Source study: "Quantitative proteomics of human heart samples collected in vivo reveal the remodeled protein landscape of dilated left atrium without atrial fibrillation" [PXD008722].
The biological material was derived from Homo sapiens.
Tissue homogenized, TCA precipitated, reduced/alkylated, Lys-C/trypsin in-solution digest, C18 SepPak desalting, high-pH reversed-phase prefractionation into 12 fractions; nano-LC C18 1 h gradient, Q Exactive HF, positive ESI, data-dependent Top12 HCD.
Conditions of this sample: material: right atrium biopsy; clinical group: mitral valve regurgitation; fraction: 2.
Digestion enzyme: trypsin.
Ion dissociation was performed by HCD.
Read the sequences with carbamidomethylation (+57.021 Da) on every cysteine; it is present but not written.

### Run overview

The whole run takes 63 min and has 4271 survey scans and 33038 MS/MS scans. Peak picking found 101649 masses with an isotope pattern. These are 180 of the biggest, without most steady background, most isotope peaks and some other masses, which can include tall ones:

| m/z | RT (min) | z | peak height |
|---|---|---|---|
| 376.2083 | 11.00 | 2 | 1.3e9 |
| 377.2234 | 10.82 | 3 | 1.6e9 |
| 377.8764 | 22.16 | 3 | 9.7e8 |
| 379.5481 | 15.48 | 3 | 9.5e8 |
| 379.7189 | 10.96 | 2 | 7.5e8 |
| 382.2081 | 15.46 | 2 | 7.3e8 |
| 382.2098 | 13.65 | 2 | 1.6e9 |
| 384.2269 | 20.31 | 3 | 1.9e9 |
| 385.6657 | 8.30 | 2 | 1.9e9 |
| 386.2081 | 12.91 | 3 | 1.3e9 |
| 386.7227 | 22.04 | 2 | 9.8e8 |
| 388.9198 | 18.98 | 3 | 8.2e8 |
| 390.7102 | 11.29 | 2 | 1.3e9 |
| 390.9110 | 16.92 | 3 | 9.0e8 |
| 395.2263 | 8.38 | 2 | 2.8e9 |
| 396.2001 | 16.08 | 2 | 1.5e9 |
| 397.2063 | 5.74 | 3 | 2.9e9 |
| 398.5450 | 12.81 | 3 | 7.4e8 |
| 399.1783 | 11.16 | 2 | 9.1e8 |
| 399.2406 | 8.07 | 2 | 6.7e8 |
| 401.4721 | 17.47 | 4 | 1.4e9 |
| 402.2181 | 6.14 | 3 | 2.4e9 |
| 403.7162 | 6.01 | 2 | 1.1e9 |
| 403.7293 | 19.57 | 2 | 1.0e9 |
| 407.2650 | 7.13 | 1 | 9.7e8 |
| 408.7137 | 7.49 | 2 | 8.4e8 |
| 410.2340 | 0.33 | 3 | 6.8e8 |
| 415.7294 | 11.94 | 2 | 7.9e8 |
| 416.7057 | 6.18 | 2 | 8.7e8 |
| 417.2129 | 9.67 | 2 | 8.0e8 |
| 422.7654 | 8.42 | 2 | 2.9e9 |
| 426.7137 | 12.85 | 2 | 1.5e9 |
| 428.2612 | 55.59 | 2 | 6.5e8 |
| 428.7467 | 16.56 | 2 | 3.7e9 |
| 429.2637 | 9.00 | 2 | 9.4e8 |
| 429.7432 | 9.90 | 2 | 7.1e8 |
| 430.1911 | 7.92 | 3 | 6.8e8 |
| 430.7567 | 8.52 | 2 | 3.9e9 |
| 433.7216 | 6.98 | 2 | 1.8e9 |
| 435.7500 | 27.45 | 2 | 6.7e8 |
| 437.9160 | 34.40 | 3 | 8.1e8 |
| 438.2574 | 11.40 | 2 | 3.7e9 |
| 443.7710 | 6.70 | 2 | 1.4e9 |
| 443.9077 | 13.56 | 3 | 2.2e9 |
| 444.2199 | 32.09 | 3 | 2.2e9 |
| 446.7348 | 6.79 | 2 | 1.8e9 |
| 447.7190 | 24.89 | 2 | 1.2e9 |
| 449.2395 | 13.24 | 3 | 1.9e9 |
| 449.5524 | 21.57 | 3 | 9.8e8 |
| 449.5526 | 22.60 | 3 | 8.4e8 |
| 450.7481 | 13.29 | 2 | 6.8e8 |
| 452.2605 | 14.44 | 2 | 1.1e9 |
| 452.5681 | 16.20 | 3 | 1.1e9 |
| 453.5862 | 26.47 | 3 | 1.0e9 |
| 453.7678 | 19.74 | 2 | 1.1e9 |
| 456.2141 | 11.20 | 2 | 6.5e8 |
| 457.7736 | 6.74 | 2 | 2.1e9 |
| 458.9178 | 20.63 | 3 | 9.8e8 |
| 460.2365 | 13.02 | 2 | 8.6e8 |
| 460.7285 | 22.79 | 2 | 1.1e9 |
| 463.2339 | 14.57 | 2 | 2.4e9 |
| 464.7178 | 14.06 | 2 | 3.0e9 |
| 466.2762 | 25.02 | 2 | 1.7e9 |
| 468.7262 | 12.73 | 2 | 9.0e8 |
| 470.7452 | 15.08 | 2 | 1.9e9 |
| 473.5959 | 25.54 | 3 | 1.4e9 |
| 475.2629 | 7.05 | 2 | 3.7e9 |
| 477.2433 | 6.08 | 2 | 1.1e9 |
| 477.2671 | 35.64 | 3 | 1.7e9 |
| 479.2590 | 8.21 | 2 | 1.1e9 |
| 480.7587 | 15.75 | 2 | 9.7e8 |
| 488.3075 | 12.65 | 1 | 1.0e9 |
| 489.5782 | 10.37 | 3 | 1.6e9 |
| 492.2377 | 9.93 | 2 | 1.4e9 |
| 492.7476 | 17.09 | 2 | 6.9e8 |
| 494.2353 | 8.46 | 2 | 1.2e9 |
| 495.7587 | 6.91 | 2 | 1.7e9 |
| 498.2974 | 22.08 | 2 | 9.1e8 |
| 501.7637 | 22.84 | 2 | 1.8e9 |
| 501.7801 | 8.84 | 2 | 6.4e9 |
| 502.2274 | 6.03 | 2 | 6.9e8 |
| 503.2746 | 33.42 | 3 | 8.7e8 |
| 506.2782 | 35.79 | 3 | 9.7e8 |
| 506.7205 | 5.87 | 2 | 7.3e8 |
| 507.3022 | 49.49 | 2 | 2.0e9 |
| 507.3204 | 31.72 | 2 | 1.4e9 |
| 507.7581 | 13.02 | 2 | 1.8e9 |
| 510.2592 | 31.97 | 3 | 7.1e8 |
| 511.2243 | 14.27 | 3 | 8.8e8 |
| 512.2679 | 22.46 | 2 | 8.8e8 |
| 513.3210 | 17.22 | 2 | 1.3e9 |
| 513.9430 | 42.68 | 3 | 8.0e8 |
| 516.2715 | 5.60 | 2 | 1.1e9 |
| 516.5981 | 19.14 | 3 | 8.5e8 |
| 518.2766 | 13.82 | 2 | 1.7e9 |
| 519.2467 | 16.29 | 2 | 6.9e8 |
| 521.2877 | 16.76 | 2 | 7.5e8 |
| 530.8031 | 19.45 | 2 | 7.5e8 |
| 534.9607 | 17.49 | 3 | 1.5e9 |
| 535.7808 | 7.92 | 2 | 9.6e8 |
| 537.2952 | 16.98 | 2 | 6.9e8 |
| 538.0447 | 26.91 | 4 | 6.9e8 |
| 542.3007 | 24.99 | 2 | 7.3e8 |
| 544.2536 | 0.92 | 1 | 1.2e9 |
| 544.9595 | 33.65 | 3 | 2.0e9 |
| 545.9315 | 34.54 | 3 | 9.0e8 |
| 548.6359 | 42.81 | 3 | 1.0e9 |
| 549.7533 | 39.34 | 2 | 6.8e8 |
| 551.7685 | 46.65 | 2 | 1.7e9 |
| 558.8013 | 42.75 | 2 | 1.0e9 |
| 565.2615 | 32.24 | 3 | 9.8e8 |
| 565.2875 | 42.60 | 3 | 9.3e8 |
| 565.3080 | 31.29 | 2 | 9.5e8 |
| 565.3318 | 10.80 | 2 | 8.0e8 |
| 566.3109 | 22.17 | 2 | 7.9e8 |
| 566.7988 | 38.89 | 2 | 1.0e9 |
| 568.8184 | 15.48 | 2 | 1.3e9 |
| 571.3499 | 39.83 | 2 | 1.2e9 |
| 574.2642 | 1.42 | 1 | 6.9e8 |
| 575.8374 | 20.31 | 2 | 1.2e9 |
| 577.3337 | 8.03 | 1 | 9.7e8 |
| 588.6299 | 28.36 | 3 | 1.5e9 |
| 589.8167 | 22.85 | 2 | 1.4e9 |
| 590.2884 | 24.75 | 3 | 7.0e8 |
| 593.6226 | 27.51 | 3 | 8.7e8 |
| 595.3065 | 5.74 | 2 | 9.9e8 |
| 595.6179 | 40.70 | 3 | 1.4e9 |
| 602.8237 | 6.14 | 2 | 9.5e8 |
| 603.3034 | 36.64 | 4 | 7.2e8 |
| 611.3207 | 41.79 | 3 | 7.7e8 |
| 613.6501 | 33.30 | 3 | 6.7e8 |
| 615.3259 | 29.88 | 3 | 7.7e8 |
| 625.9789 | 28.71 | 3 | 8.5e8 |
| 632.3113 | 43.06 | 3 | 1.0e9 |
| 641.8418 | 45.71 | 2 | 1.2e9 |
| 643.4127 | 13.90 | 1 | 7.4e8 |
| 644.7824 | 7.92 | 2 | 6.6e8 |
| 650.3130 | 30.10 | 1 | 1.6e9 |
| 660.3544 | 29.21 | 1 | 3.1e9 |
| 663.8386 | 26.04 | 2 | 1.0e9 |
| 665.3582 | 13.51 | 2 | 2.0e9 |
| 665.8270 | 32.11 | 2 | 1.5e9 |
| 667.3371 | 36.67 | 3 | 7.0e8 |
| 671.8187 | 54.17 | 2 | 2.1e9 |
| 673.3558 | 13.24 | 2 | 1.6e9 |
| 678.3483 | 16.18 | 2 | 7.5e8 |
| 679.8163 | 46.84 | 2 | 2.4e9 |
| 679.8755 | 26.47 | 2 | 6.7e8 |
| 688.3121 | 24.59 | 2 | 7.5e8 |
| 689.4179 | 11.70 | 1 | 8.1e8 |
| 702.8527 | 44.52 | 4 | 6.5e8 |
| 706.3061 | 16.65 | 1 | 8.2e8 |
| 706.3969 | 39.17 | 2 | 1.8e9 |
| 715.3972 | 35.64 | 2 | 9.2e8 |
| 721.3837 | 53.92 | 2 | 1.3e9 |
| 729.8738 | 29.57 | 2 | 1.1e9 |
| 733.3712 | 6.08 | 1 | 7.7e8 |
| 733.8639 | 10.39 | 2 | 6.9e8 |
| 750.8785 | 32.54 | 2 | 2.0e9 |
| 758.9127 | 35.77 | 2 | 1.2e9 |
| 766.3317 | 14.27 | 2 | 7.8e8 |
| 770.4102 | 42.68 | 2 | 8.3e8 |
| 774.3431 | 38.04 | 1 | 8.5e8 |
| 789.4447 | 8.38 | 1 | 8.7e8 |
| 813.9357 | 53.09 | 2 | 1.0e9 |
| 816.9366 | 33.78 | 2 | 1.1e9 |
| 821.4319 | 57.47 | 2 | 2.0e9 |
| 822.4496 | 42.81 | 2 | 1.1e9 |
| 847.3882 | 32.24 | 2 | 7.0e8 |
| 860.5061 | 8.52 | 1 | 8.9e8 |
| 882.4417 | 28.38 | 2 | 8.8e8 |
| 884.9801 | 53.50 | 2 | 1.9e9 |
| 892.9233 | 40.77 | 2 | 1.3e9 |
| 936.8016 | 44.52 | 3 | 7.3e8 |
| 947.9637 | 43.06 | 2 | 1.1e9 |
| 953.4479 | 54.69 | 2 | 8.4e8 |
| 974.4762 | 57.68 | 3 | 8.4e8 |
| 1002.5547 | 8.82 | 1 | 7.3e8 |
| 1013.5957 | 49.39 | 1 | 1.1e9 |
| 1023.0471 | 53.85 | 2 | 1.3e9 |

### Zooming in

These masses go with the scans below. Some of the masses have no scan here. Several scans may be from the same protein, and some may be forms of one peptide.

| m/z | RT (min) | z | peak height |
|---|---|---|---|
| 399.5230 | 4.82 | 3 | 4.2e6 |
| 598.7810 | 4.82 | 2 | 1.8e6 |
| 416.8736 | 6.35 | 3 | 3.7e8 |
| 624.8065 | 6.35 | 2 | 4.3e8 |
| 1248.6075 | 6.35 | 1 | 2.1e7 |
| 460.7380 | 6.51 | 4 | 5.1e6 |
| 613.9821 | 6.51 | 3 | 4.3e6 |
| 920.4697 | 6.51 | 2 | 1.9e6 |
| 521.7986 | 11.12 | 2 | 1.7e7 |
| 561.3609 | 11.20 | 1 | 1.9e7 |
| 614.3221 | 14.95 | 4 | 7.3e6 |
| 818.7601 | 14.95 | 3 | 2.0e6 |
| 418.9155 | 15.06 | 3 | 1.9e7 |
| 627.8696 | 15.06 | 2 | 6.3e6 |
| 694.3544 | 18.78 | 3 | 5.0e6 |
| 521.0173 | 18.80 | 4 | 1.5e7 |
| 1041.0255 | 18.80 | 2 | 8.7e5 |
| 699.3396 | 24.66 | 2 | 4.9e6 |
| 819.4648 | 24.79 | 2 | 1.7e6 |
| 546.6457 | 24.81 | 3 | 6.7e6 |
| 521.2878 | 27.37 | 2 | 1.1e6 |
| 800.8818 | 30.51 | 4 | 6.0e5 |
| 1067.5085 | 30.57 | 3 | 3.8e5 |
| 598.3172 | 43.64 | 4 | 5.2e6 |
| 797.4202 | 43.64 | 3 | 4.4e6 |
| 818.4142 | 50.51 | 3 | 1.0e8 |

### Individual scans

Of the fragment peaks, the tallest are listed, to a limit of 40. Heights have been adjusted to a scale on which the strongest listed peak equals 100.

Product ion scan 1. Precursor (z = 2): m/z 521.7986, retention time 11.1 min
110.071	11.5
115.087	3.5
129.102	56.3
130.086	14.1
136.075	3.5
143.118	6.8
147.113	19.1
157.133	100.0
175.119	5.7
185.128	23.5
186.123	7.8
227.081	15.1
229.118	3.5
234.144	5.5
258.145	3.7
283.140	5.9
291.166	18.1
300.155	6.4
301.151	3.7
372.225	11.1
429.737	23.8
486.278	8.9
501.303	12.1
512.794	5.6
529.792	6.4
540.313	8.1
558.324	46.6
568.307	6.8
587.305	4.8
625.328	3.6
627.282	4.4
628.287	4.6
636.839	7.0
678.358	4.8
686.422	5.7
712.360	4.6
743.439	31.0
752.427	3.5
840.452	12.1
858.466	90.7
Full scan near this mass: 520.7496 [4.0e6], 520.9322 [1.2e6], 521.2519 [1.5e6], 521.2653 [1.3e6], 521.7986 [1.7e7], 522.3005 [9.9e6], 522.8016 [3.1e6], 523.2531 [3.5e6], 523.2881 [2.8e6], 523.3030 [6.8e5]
Match: AIDGKGPIGSK (very strong, 99%)
Source protein: ATP synthase F(1) complex subunit alpha, mitochondrial (ATP5F1A, P25705)
Marked peaks: 147.113 y1, 234.144 y2, 291.166 y3, 501.303 y5, 558.324 y6, 686.422 y7, 743.439 y8, 372.225 y8++, 858.466 y9, 429.737 y9++, 486.278 y10++, 185.128 b2, 300.155 b3, 752.427 b8, 129.102 y1-H2O, 130.086 y1-NH3, 540.313 y6-H2O, 840.452 y9-H2O, 157.133 a2, 512.794 precursor-H2O++, 186.123 int GK, 229.118 int ID, 258.145 int IGS, 301.151 int DGK

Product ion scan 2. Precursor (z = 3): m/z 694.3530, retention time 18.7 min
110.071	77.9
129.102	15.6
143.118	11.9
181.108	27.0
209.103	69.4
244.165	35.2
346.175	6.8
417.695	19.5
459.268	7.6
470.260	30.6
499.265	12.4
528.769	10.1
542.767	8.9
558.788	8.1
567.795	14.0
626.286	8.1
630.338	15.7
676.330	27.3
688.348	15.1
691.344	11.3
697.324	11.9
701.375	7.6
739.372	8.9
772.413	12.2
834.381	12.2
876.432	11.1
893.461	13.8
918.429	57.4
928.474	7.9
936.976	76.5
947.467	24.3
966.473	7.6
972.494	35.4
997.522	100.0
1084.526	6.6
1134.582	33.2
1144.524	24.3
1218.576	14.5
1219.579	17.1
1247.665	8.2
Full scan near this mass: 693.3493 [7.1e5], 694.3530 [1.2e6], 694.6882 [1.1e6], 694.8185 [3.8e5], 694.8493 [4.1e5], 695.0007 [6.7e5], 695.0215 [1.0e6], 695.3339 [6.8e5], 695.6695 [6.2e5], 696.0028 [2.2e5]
Match: HASGGSTVHIHPQAAPVVCR (very strong, 99%)
Source protein: E3 ubiquitin-protein ligase HUWE1 (HUWE1, Q7Z6Z7)
Marked peaks: 630.338 y5, 701.375 y6, 772.413 y7, 997.522 y9, 499.265 y9++, 1134.582 y10, 567.795 y10++, 1247.665 y11, 893.461 y17++, 936.976 y18++, 972.494 y19++, 209.103 b2, 697.324 b8, 834.381 b9, 417.695 b9++, 947.467 b10, 1084.526 b11, 542.767 b11++, 181.108 a2, 688.348 precursor-H2O+++, 110.071 immonium H

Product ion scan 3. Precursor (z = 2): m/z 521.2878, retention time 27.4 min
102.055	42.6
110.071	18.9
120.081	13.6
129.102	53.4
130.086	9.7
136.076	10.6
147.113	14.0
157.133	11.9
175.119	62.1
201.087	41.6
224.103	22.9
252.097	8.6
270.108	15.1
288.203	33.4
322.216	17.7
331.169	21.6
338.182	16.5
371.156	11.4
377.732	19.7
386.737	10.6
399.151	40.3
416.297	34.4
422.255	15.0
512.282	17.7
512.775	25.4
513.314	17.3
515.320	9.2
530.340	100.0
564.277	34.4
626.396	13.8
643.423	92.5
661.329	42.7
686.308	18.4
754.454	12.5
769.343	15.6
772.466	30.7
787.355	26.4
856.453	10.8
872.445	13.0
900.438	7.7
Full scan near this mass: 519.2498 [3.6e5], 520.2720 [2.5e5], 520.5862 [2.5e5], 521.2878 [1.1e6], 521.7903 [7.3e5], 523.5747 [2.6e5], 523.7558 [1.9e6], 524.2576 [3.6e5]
Match: [Gln->pyro-Glu]-QSAELNKLR (very strong, 99%)
Source protein: Kinectin (KTN1, Q86UP2)
Marked peaks: 175.119 y1, 288.203 y2, 416.297 y3, 530.340 y4, 643.423 y5, 322.216 y5++, 772.466 y6, 386.737 y6++, 422.255 y7++, 270.108 b3, 399.151 b4, 513.314 y4-NH3, 626.396 y5-NH3, 754.454 y6-H2O, 377.732 y6-H2O++, 252.097 b3-H2O, 371.156 a4, 512.282 precursor-H2O++, 512.775 precursor-NH3++, 201.087 int AE, 102.055 immonium E

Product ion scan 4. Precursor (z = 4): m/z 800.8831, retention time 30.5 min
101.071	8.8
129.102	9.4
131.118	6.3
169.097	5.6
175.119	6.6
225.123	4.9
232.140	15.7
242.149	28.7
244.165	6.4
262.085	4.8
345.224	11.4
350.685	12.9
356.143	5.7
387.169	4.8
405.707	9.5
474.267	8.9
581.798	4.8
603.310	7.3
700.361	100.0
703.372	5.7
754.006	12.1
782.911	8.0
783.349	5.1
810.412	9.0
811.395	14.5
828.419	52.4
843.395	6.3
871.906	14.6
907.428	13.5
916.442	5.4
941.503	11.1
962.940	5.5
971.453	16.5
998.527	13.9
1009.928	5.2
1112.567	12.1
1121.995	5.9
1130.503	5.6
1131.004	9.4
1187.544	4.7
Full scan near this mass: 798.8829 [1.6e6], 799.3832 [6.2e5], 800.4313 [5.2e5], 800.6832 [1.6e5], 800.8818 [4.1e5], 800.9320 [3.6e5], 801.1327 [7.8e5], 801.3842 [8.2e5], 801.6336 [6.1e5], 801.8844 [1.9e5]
Match: IQLGKDNQHQGSYSEGAQM[Oxidation]NGIQPEEIGR (very strong, 99%)
Source protein: General vesicular transport factor p115 (USO1, O60763)
Marked peaks: 175.119 y1, 232.140 y2, 345.224 y3, 474.267 y4, 603.310 y5, 700.361 y6, 350.685 y6++, 828.419 y7, 941.503 y8, 998.527 y9, 1112.567 y10, 242.149 b2, 581.798 b10++, 843.395 b15++, 871.906 b16++, 907.428 b17++, 971.453 b18++, 1130.503 b21++, 754.006 b21+++, 810.412 y7-H2O, 811.395 y7-NH3, 405.707 y7-H2O++, 225.123 b2-NH3, 962.940 b18-NH3++, 1121.995 b21-NH3++, 262.085 int M[Oxidation]N, 356.143 int PEE, 101.071 immonium Q, 1131.004 b21++ M+1

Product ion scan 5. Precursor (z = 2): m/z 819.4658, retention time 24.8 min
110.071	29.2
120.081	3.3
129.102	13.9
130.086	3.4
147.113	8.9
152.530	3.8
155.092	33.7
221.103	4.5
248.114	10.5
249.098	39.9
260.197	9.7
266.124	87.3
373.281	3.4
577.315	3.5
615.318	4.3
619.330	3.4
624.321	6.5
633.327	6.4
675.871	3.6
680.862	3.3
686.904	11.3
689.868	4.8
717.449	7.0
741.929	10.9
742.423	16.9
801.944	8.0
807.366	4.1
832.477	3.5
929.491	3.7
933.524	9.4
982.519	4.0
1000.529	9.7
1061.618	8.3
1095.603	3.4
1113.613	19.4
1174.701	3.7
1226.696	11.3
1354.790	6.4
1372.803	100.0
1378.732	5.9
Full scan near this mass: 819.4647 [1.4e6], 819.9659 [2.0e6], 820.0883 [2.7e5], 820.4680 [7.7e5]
Match: HQPTLKTDATTAIIK (very strong, 99%)
Source protein: E3 ubiquitin-protein ligase HUWE1 (HUWE1, Q7Z6Z7)
Marked peaks: 147.113 y1, 260.197 y2, 373.281 y3, 717.449 y7, 832.477 y8, 933.524 y9, 1061.618 y10, 1174.701 y11, 1372.803 y13, 686.904 y13++, 266.124 b2, 633.327 b12++, 1378.732 b13, 689.868 b13++, 129.102 y1-H2O, 130.086 y1-NH3, 1354.790 y13-H2O, 741.929 y14-H2O++, 742.423 y14-NH3++, 248.114 b2-H2O, 249.098 b2-NH3, 624.321 b12-H2O++, 680.862 b13-H2O++, 110.071 immonium H

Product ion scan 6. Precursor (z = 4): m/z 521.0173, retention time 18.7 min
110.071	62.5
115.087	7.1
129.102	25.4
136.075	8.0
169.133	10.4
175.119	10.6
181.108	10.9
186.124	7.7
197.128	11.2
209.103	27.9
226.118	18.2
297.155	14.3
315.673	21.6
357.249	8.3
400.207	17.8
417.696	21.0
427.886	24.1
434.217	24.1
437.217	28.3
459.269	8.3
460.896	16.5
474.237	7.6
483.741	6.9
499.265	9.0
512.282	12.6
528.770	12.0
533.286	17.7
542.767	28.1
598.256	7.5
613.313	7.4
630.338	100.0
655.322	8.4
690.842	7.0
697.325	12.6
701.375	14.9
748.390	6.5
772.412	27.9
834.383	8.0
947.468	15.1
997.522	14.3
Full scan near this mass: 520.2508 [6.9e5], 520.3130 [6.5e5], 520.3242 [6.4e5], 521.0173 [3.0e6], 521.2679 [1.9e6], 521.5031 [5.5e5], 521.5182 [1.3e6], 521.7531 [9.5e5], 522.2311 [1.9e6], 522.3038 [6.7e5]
The same neutral mass as scan 2, at another charge and at about the same time. Recurring here: that scan's b9++, b10, b11++, y5, y6, y7, y9 and y9++.
Match: HASGGSTVHIHPQAAPVVCR (very strong, 99%)
Source protein: E3 ubiquitin-protein ligase HUWE1 (HUWE1, Q7Z6Z7)
Marked peaks: 175.119 y1, 434.217 y3, 533.286 y4, 630.338 y5, 315.673 y5++, 701.375 y6, 772.412 y7, 997.522 y9, 499.265 y9++, 209.103 b2, 598.256 b7, 697.325 b8, 834.383 b9, 417.696 b9++, 947.468 b10, 474.237 b10++, 542.767 b11++, 655.322 b13++, 437.217 b13+++, 690.842 b14++, 460.896 b14+++, 613.313 y5-NH3, 181.108 a2, 169.133 int PV-CO, 197.128 int PV, 226.118 int PQ, 297.155 int PQA, 110.071 immonium H

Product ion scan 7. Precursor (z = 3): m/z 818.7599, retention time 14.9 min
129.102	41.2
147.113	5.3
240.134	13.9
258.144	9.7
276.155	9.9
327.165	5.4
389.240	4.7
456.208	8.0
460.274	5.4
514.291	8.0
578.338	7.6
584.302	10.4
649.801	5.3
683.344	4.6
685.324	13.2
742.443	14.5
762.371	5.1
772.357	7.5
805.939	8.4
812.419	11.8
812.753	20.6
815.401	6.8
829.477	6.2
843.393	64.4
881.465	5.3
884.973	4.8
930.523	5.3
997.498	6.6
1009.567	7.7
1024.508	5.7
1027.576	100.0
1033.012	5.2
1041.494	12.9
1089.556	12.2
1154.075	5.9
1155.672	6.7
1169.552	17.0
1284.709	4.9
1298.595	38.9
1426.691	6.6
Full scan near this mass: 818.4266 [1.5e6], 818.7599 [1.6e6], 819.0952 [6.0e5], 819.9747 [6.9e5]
Match: RVGEQDSAPTQEKPTSPGKAIEK with an M+1 precursor (very strong, 99%)
Source protein: Sorbin and SH3 domain-containing protein 1 (SORBS1, Q9BX66)
Marked peaks: 147.113 y1, 276.155 y2, 389.240 y3, 460.274 y4, 742.443 y7, 829.477 y8, 930.523 y9, 1027.576 y10, 514.291 y10++, 1155.672 y11, 578.338 y11++, 1284.709 y12, 805.939 y15++, 884.973 y17++, 685.324 b6, 772.357 b7, 843.393 b8, 1041.494 b10, 1169.552 b11, 1298.595 b12, 649.801 b12++, 1426.691 b13, 762.371 b14++, 997.498 b19++, 1033.012 b20++, 1089.556 b21++, 1154.075 b22++, 129.102 y1-H2O, 258.144 y2-H2O, 1009.567 y10-H2O, 1024.508 b20-NH3++, 815.401 a8, 812.419 precursor-H2O+++, 812.753 precursor-NH3+++, 327.165 int PTQ, 456.208 int PTQE, 584.302 int PTQEK

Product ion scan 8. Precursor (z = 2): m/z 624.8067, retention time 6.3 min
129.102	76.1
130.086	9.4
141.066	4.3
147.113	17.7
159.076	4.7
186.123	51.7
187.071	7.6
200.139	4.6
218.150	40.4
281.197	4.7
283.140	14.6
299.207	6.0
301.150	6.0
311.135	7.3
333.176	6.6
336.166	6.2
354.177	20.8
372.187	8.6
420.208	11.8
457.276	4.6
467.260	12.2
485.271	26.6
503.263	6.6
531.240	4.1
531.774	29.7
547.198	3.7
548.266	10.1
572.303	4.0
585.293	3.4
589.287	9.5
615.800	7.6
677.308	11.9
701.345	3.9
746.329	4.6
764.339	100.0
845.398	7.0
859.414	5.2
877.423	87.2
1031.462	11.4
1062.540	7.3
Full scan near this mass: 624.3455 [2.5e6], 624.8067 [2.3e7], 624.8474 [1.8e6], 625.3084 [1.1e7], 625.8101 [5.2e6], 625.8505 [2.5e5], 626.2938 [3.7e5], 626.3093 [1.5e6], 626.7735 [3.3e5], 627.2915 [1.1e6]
Match: ADGKISEQSDAK (very strong, 99%)
Source protein: ATP synthase F(1) complex subunit alpha, mitochondrial (ATP5F1A, P25705)
Marked peaks: 147.113 y1, 218.150 y2, 333.176 y3, 420.208 y4, 548.266 y5, 677.308 y6, 764.339 y7, 877.423 y8, 503.263 y9++, 1062.540 y10, 531.774 y10++, 589.287 y11++, 187.071 b2, 372.187 b4, 485.271 b5, 572.303 b6, 701.345 b7, 1031.462 b10, 129.102 y1-H2O, 130.086 y1-NH3, 200.139 y2-H2O, 531.240 y5-NH3, 746.329 y7-H2O, 859.414 y8-H2O, 354.177 b4-H2O, 467.260 b5-H2O, 159.076 a2, 457.276 a5, 615.800 precursor-H2O++, 186.123 int GK, 299.207 int GKI, 301.150 int DGK

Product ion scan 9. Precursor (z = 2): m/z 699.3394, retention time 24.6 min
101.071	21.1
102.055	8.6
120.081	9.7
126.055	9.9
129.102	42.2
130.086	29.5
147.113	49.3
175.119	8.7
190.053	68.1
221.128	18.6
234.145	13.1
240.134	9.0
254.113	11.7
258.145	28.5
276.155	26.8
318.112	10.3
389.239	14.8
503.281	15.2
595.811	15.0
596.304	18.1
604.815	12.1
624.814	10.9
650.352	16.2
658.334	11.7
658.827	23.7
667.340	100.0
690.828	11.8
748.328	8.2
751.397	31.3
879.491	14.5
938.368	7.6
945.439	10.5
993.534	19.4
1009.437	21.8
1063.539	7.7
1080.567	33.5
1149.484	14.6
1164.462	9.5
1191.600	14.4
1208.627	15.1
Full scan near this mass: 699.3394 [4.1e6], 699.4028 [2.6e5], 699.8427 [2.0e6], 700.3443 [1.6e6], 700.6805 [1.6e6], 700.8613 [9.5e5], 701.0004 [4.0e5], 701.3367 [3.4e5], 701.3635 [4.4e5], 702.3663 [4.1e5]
Match: [Acetyl]-M[Oxidation]QSNKTFNLEK (very strong, 99%)
Source protein: Non-POU domain-containing octamer-binding protein (NONO, Q15233)
Marked peaks: 147.113 y1, 276.155 y2, 389.239 y3, 503.281 y4, 650.352 y5, 751.397 y6, 879.491 y7, 993.534 y8, 1080.567 y9, 1208.627 y10, 604.815 y10++, 190.053 b1, 318.112 b2, 748.328 b6, 1009.437 b8, 129.102 y1-H2O, 130.086 y1-NH3, 258.145 y2-H2O, 1063.539 y9-NH3, 1191.600 y10-NH3, 595.811 y10-H2O++, 596.304 y10-NH3++, 254.113 b2-CH4SO, 945.439 b8-CH4SO, 667.340 precursor-CH4SO++, 690.828 precursor-NH3++, 101.071 immonium Q, 102.055 immonium E, 120.081 immonium F

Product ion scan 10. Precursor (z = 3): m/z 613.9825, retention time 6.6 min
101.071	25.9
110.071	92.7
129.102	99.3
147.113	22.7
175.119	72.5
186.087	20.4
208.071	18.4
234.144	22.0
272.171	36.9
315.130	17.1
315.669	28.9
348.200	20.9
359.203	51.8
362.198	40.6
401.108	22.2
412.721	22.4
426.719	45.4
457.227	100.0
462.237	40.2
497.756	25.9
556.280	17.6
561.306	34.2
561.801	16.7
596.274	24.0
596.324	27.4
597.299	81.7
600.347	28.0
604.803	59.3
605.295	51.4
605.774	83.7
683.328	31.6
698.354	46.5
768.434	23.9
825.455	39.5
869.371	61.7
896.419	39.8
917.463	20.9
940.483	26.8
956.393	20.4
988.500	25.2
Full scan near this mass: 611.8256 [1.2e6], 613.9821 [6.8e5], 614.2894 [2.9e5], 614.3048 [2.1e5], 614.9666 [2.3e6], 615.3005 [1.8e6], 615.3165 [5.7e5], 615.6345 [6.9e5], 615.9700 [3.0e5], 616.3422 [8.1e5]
Match: KRTAEHEAAQQDLQSK (strong, 90%)
Source protein: Kinectin (KTN1, Q86UP2)
Marked peaks: 147.113 y1, 234.144 y2, 362.198 y3, 917.463 y8, 988.500 y9, 426.719 b7++, 462.237 b8++, 497.756 b9++, 683.328 b12++, 129.102 y1-H2O, 101.071 immonium Q, 110.071 immonium H

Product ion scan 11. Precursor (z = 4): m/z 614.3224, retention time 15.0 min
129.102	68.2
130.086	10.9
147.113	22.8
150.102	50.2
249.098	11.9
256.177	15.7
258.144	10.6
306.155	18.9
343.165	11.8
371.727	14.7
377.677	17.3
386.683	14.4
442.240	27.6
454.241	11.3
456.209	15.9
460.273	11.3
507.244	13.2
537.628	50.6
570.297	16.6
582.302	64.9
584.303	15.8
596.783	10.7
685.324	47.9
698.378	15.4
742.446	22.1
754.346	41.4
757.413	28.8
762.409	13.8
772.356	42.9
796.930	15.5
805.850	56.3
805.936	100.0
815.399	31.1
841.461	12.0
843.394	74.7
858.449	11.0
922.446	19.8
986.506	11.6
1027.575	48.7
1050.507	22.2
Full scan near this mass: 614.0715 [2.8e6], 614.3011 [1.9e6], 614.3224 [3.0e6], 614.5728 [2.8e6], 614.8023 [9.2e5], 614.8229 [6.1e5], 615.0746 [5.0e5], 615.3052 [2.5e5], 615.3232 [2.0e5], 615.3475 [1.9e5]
Match: RVGEQDSAPTQEKPTSPGKAIEK with an M+1 precursor (very strong, 99%)
Source protein: Sorbin and SH3 domain-containing protein 1 (SORBS1, Q9BX66)
Marked peaks: 147.113 y1, 460.273 y4, 742.446 y7, 371.727 y7++, 1027.575 y10, 757.413 y14++, 805.936 y15++, 537.628 y15+++, 841.461 y16++, 256.177 b2, 442.240 b4, 570.297 b5, 685.324 b6, 343.165 b6++, 772.356 b7, 386.683 b7++, 843.394 b8, 129.102 y1-H2O, 130.086 y1-NH3, 258.144 y2-H2O, 698.378 y13-NH3++, 796.930 y15-H2O++, 754.346 b7-H2O, 377.677 b7-H2O++, 815.399 a8, 456.209 int PTQE, 584.303 int PTQEK

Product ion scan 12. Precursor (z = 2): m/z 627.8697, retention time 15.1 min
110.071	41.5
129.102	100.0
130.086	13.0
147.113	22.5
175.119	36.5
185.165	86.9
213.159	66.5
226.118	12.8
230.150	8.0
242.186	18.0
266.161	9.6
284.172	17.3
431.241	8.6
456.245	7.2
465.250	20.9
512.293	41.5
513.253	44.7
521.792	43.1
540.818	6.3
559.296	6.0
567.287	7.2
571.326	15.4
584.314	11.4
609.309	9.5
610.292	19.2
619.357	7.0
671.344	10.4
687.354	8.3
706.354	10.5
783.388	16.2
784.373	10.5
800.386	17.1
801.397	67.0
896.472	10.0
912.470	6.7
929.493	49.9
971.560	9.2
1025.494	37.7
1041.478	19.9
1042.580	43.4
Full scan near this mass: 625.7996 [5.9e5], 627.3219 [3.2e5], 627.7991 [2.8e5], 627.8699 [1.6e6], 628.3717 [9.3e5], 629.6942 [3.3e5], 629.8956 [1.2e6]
Match: LVIKNQQFHK (very strong, 99%)
Source protein: Non-POU domain-containing octamer-binding protein (NONO, Q15233)
Marked peaks: 147.113 y1, 284.172 y2, 431.241 y3, 559.296 y4, 687.354 y5, 801.397 y6, 929.493 y7, 465.250 y7++, 1042.580 y8, 521.792 y8++, 571.326 y9++, 213.159 b2, 971.560 b8, 129.102 y1-H2O, 130.086 y1-NH3, 266.161 y2-H2O, 784.373 y6-NH3, 912.470 y7-NH3, 185.165 a2, 619.357 precursor-NH3++, 242.186 int IK, 110.071 immonium H

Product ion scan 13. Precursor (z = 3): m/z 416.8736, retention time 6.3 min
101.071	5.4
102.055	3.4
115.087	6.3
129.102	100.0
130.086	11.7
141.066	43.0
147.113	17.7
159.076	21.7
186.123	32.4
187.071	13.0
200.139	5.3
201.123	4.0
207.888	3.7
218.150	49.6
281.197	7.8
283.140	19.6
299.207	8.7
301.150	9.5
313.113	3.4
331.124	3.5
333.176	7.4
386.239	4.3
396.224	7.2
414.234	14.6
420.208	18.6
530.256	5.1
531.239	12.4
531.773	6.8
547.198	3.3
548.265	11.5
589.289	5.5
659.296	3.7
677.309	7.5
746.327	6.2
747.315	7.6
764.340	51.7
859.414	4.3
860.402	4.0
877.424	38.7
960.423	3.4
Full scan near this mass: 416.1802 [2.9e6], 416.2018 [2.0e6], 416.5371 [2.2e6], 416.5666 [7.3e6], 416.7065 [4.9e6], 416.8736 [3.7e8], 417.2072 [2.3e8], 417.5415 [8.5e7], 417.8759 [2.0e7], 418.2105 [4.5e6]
The same neutral mass as scan 8, in a different charge state and at about the same time. The peaks in common include that scan's y3, y4, y5, y6, y7, y8, y10++ and y11++.
Match: ADGKISEQSDAK (very strong, 99%)
Source protein: ATP synthase F(1) complex subunit alpha, mitochondrial (ATP5F1A, P25705)
Marked peaks: 147.113 y1, 218.150 y2, 333.176 y3, 420.208 y4, 548.265 y5, 677.309 y6, 764.340 y7, 877.424 y8, 531.773 y10++, 589.289 y11++, 187.071 b2, 129.102 y1-H2O, 130.086 y1-NH3, 200.139 y2-H2O, 201.123 y2-NH3, 530.256 y5-H2O, 531.239 y5-NH3, 659.296 y6-H2O, 746.327 y7-H2O, 747.315 y7-NH3, 859.414 y8-H2O, 860.402 y8-NH3, 159.076 a2, 186.123 int GK, 299.207 int GKI, 301.150 int DGK, 313.113 int QSD-H2O, 331.124 int QSD, 386.239 int GKIS, 414.234 int DGKI, 101.071 immonium Q, 102.055 immonium E

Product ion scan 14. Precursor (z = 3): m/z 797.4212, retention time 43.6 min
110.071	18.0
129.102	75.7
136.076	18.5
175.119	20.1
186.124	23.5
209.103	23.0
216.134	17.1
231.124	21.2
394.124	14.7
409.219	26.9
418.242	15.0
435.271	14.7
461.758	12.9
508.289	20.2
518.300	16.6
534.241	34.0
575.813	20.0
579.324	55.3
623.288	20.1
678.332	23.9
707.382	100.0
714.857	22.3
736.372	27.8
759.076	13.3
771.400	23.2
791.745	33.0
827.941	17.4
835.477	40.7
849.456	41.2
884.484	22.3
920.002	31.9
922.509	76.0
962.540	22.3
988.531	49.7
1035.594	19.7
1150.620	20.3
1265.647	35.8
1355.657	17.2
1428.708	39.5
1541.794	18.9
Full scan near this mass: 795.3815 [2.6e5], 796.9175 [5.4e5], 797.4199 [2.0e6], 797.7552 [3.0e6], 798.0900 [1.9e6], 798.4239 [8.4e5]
Match: DNGKHALIIYDDLSKQAVAYR (very strong, 99%)
Source protein: ATP synthase F(1) complex subunit alpha, mitochondrial (ATP5F1A, P25705)
Marked peaks: 175.119 y1, 409.219 y3, 508.289 y4, 579.324 y5, 707.382 y6, 835.477 y7, 418.242 y7++, 922.509 y8, 461.758 y8++, 1035.594 y9, 518.300 y9++, 1150.620 y10, 575.813 y10++, 1265.647 y11, 1428.708 y12, 714.857 y12++, 1541.794 y13, 771.400 y13++, 827.941 y14++, 884.484 y15++, 920.002 y16++, 988.531 y17++, 759.076 y20+++, 623.288 b6, 736.372 b7, 849.456 b8, 962.540 b9, 1355.657 b12, 678.332 b12++, 534.241 b5-H2O, 791.745 precursor-NH3+++, 186.124 int GK, 209.103 int HA, 216.134 int SK, 394.124 int YDD, 435.271 int HALI, 110.071 immonium H, 136.076 immonium Y

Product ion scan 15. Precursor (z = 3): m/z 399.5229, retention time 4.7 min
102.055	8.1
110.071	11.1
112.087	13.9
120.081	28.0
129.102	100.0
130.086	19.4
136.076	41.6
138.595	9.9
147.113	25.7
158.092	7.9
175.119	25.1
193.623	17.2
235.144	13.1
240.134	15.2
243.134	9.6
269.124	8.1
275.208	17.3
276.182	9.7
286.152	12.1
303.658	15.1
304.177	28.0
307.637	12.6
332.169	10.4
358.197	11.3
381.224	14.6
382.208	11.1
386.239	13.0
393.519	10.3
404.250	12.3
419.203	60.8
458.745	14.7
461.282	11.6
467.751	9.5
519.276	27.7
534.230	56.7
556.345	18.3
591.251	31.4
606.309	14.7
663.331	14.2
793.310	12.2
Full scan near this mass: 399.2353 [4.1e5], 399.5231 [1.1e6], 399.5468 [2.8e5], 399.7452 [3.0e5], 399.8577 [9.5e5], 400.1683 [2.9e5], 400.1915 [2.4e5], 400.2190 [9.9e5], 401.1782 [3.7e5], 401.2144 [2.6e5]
Match: RFN[Deamidated]DGSDEKK (very strong, 99%)
Source protein: ATP synthase F(1) complex subunit alpha, mitochondrial (ATP5F1A, P25705)
Marked peaks: 147.113 y1, 275.208 y2, 404.250 y3, 519.276 y4, 606.309 y5, 303.658 y5++, 663.331 y6, 332.169 y6++, 304.177 b2, 419.203 b3, 534.230 b4, 591.251 b5, 793.310 b7, 129.102 y1-H2O, 130.086 y1-NH3, 386.239 y3-H2O, 193.623 y3-H2O++, 276.182 a2, 393.519 precursor-H2O+++, 102.055 immonium E, 112.087 immonium R-NH3, 120.081 immonium F

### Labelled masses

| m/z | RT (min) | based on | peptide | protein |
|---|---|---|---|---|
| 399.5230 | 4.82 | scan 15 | RFN[Deamidated]DGSDEKK | ATP5F1A |
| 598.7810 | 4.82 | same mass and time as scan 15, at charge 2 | RFN[Deamidated]DGSDEKK | ATP5F1A |
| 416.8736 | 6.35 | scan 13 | ADGKISEQSDAK | ATP5F1A |
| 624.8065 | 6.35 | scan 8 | ADGKISEQSDAK | ATP5F1A |
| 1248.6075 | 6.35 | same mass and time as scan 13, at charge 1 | ADGKISEQSDAK | ATP5F1A |
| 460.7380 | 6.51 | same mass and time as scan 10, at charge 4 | KRTAEHEAAQQDLQSK | KTN1 |
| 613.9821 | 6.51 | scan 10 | KRTAEHEAAQQDLQSK | KTN1 |
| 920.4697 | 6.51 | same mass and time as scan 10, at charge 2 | KRTAEHEAAQQDLQSK | KTN1 |
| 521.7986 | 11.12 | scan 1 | AIDGKGPIGSK | ATP5F1A |
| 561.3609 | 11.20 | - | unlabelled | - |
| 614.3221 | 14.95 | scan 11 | RVGEQDSAPTQEKPTSPGKAIEK with an M+1 precursor | SORBS1 |
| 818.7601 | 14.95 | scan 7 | RVGEQDSAPTQEKPTSPGKAIEK with an M+1 precursor | SORBS1 |
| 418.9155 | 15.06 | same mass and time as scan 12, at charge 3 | LVIKNQQFHK | NONO |
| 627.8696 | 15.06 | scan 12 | LVIKNQQFHK | NONO |
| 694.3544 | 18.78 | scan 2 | HASGGSTVHIHPQAAPVVCR | HUWE1 |
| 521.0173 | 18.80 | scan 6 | HASGGSTVHIHPQAAPVVCR | HUWE1 |
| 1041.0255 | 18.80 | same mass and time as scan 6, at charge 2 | HASGGSTVHIHPQAAPVVCR | HUWE1 |
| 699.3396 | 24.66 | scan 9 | [Acetyl]-M[Oxidation]QSNKTFNLEK | NONO |
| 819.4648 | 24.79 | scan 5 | HQPTLKTDATTAIIK | HUWE1 |
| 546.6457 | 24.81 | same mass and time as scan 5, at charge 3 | HQPTLKTDATTAIIK | HUWE1 |
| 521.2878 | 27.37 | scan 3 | [Gln->pyro-Glu]-QSAELNKLR | KTN1 |
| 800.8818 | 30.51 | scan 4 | IQLGKDNQHQGSYSEGAQM[Oxidation]NGIQPEEIGR | USO1 |
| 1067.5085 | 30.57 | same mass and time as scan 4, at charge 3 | IQLGKDNQHQGSYSEGAQM[Oxidation]NGIQPEEIGR | USO1 |
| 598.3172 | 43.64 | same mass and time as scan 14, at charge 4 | DNGKHALIIYDDLSKQAVAYR | ATP5F1A |
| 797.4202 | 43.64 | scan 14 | DNGKHALIIYDDLSKQAVAYR | ATP5F1A |
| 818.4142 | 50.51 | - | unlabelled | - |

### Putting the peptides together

- Scans 1, 8, 13, 14 and 15: 4 peptides of ATP synthase F(1) complex subunit alpha, mitochondrial (ATP5F1A, P25705). These scans cover residues 157-167, 231-240, 302-322 and 528-539 of its 553 residues.
- Scans 2, 5 and 6: 2 peptides of E3 ubiquitin-protein ligase HUWE1 (HUWE1, Q7Z6Z7). These scans cover residues 669-683 and 3315-3334 of its 4374 residues.
- Scans 3 and 10: 2 peptides of Kinectin (KTN1, Q86UP2). These scans cover residues 444-452 and 506-521 of its 1357 residues.
- Scans 9 and 12: 2 peptides of Non-POU domain-containing octamer-binding protein (NONO, Q15233). These scans cover residues 1-11 and 240-249 of its 471 residues.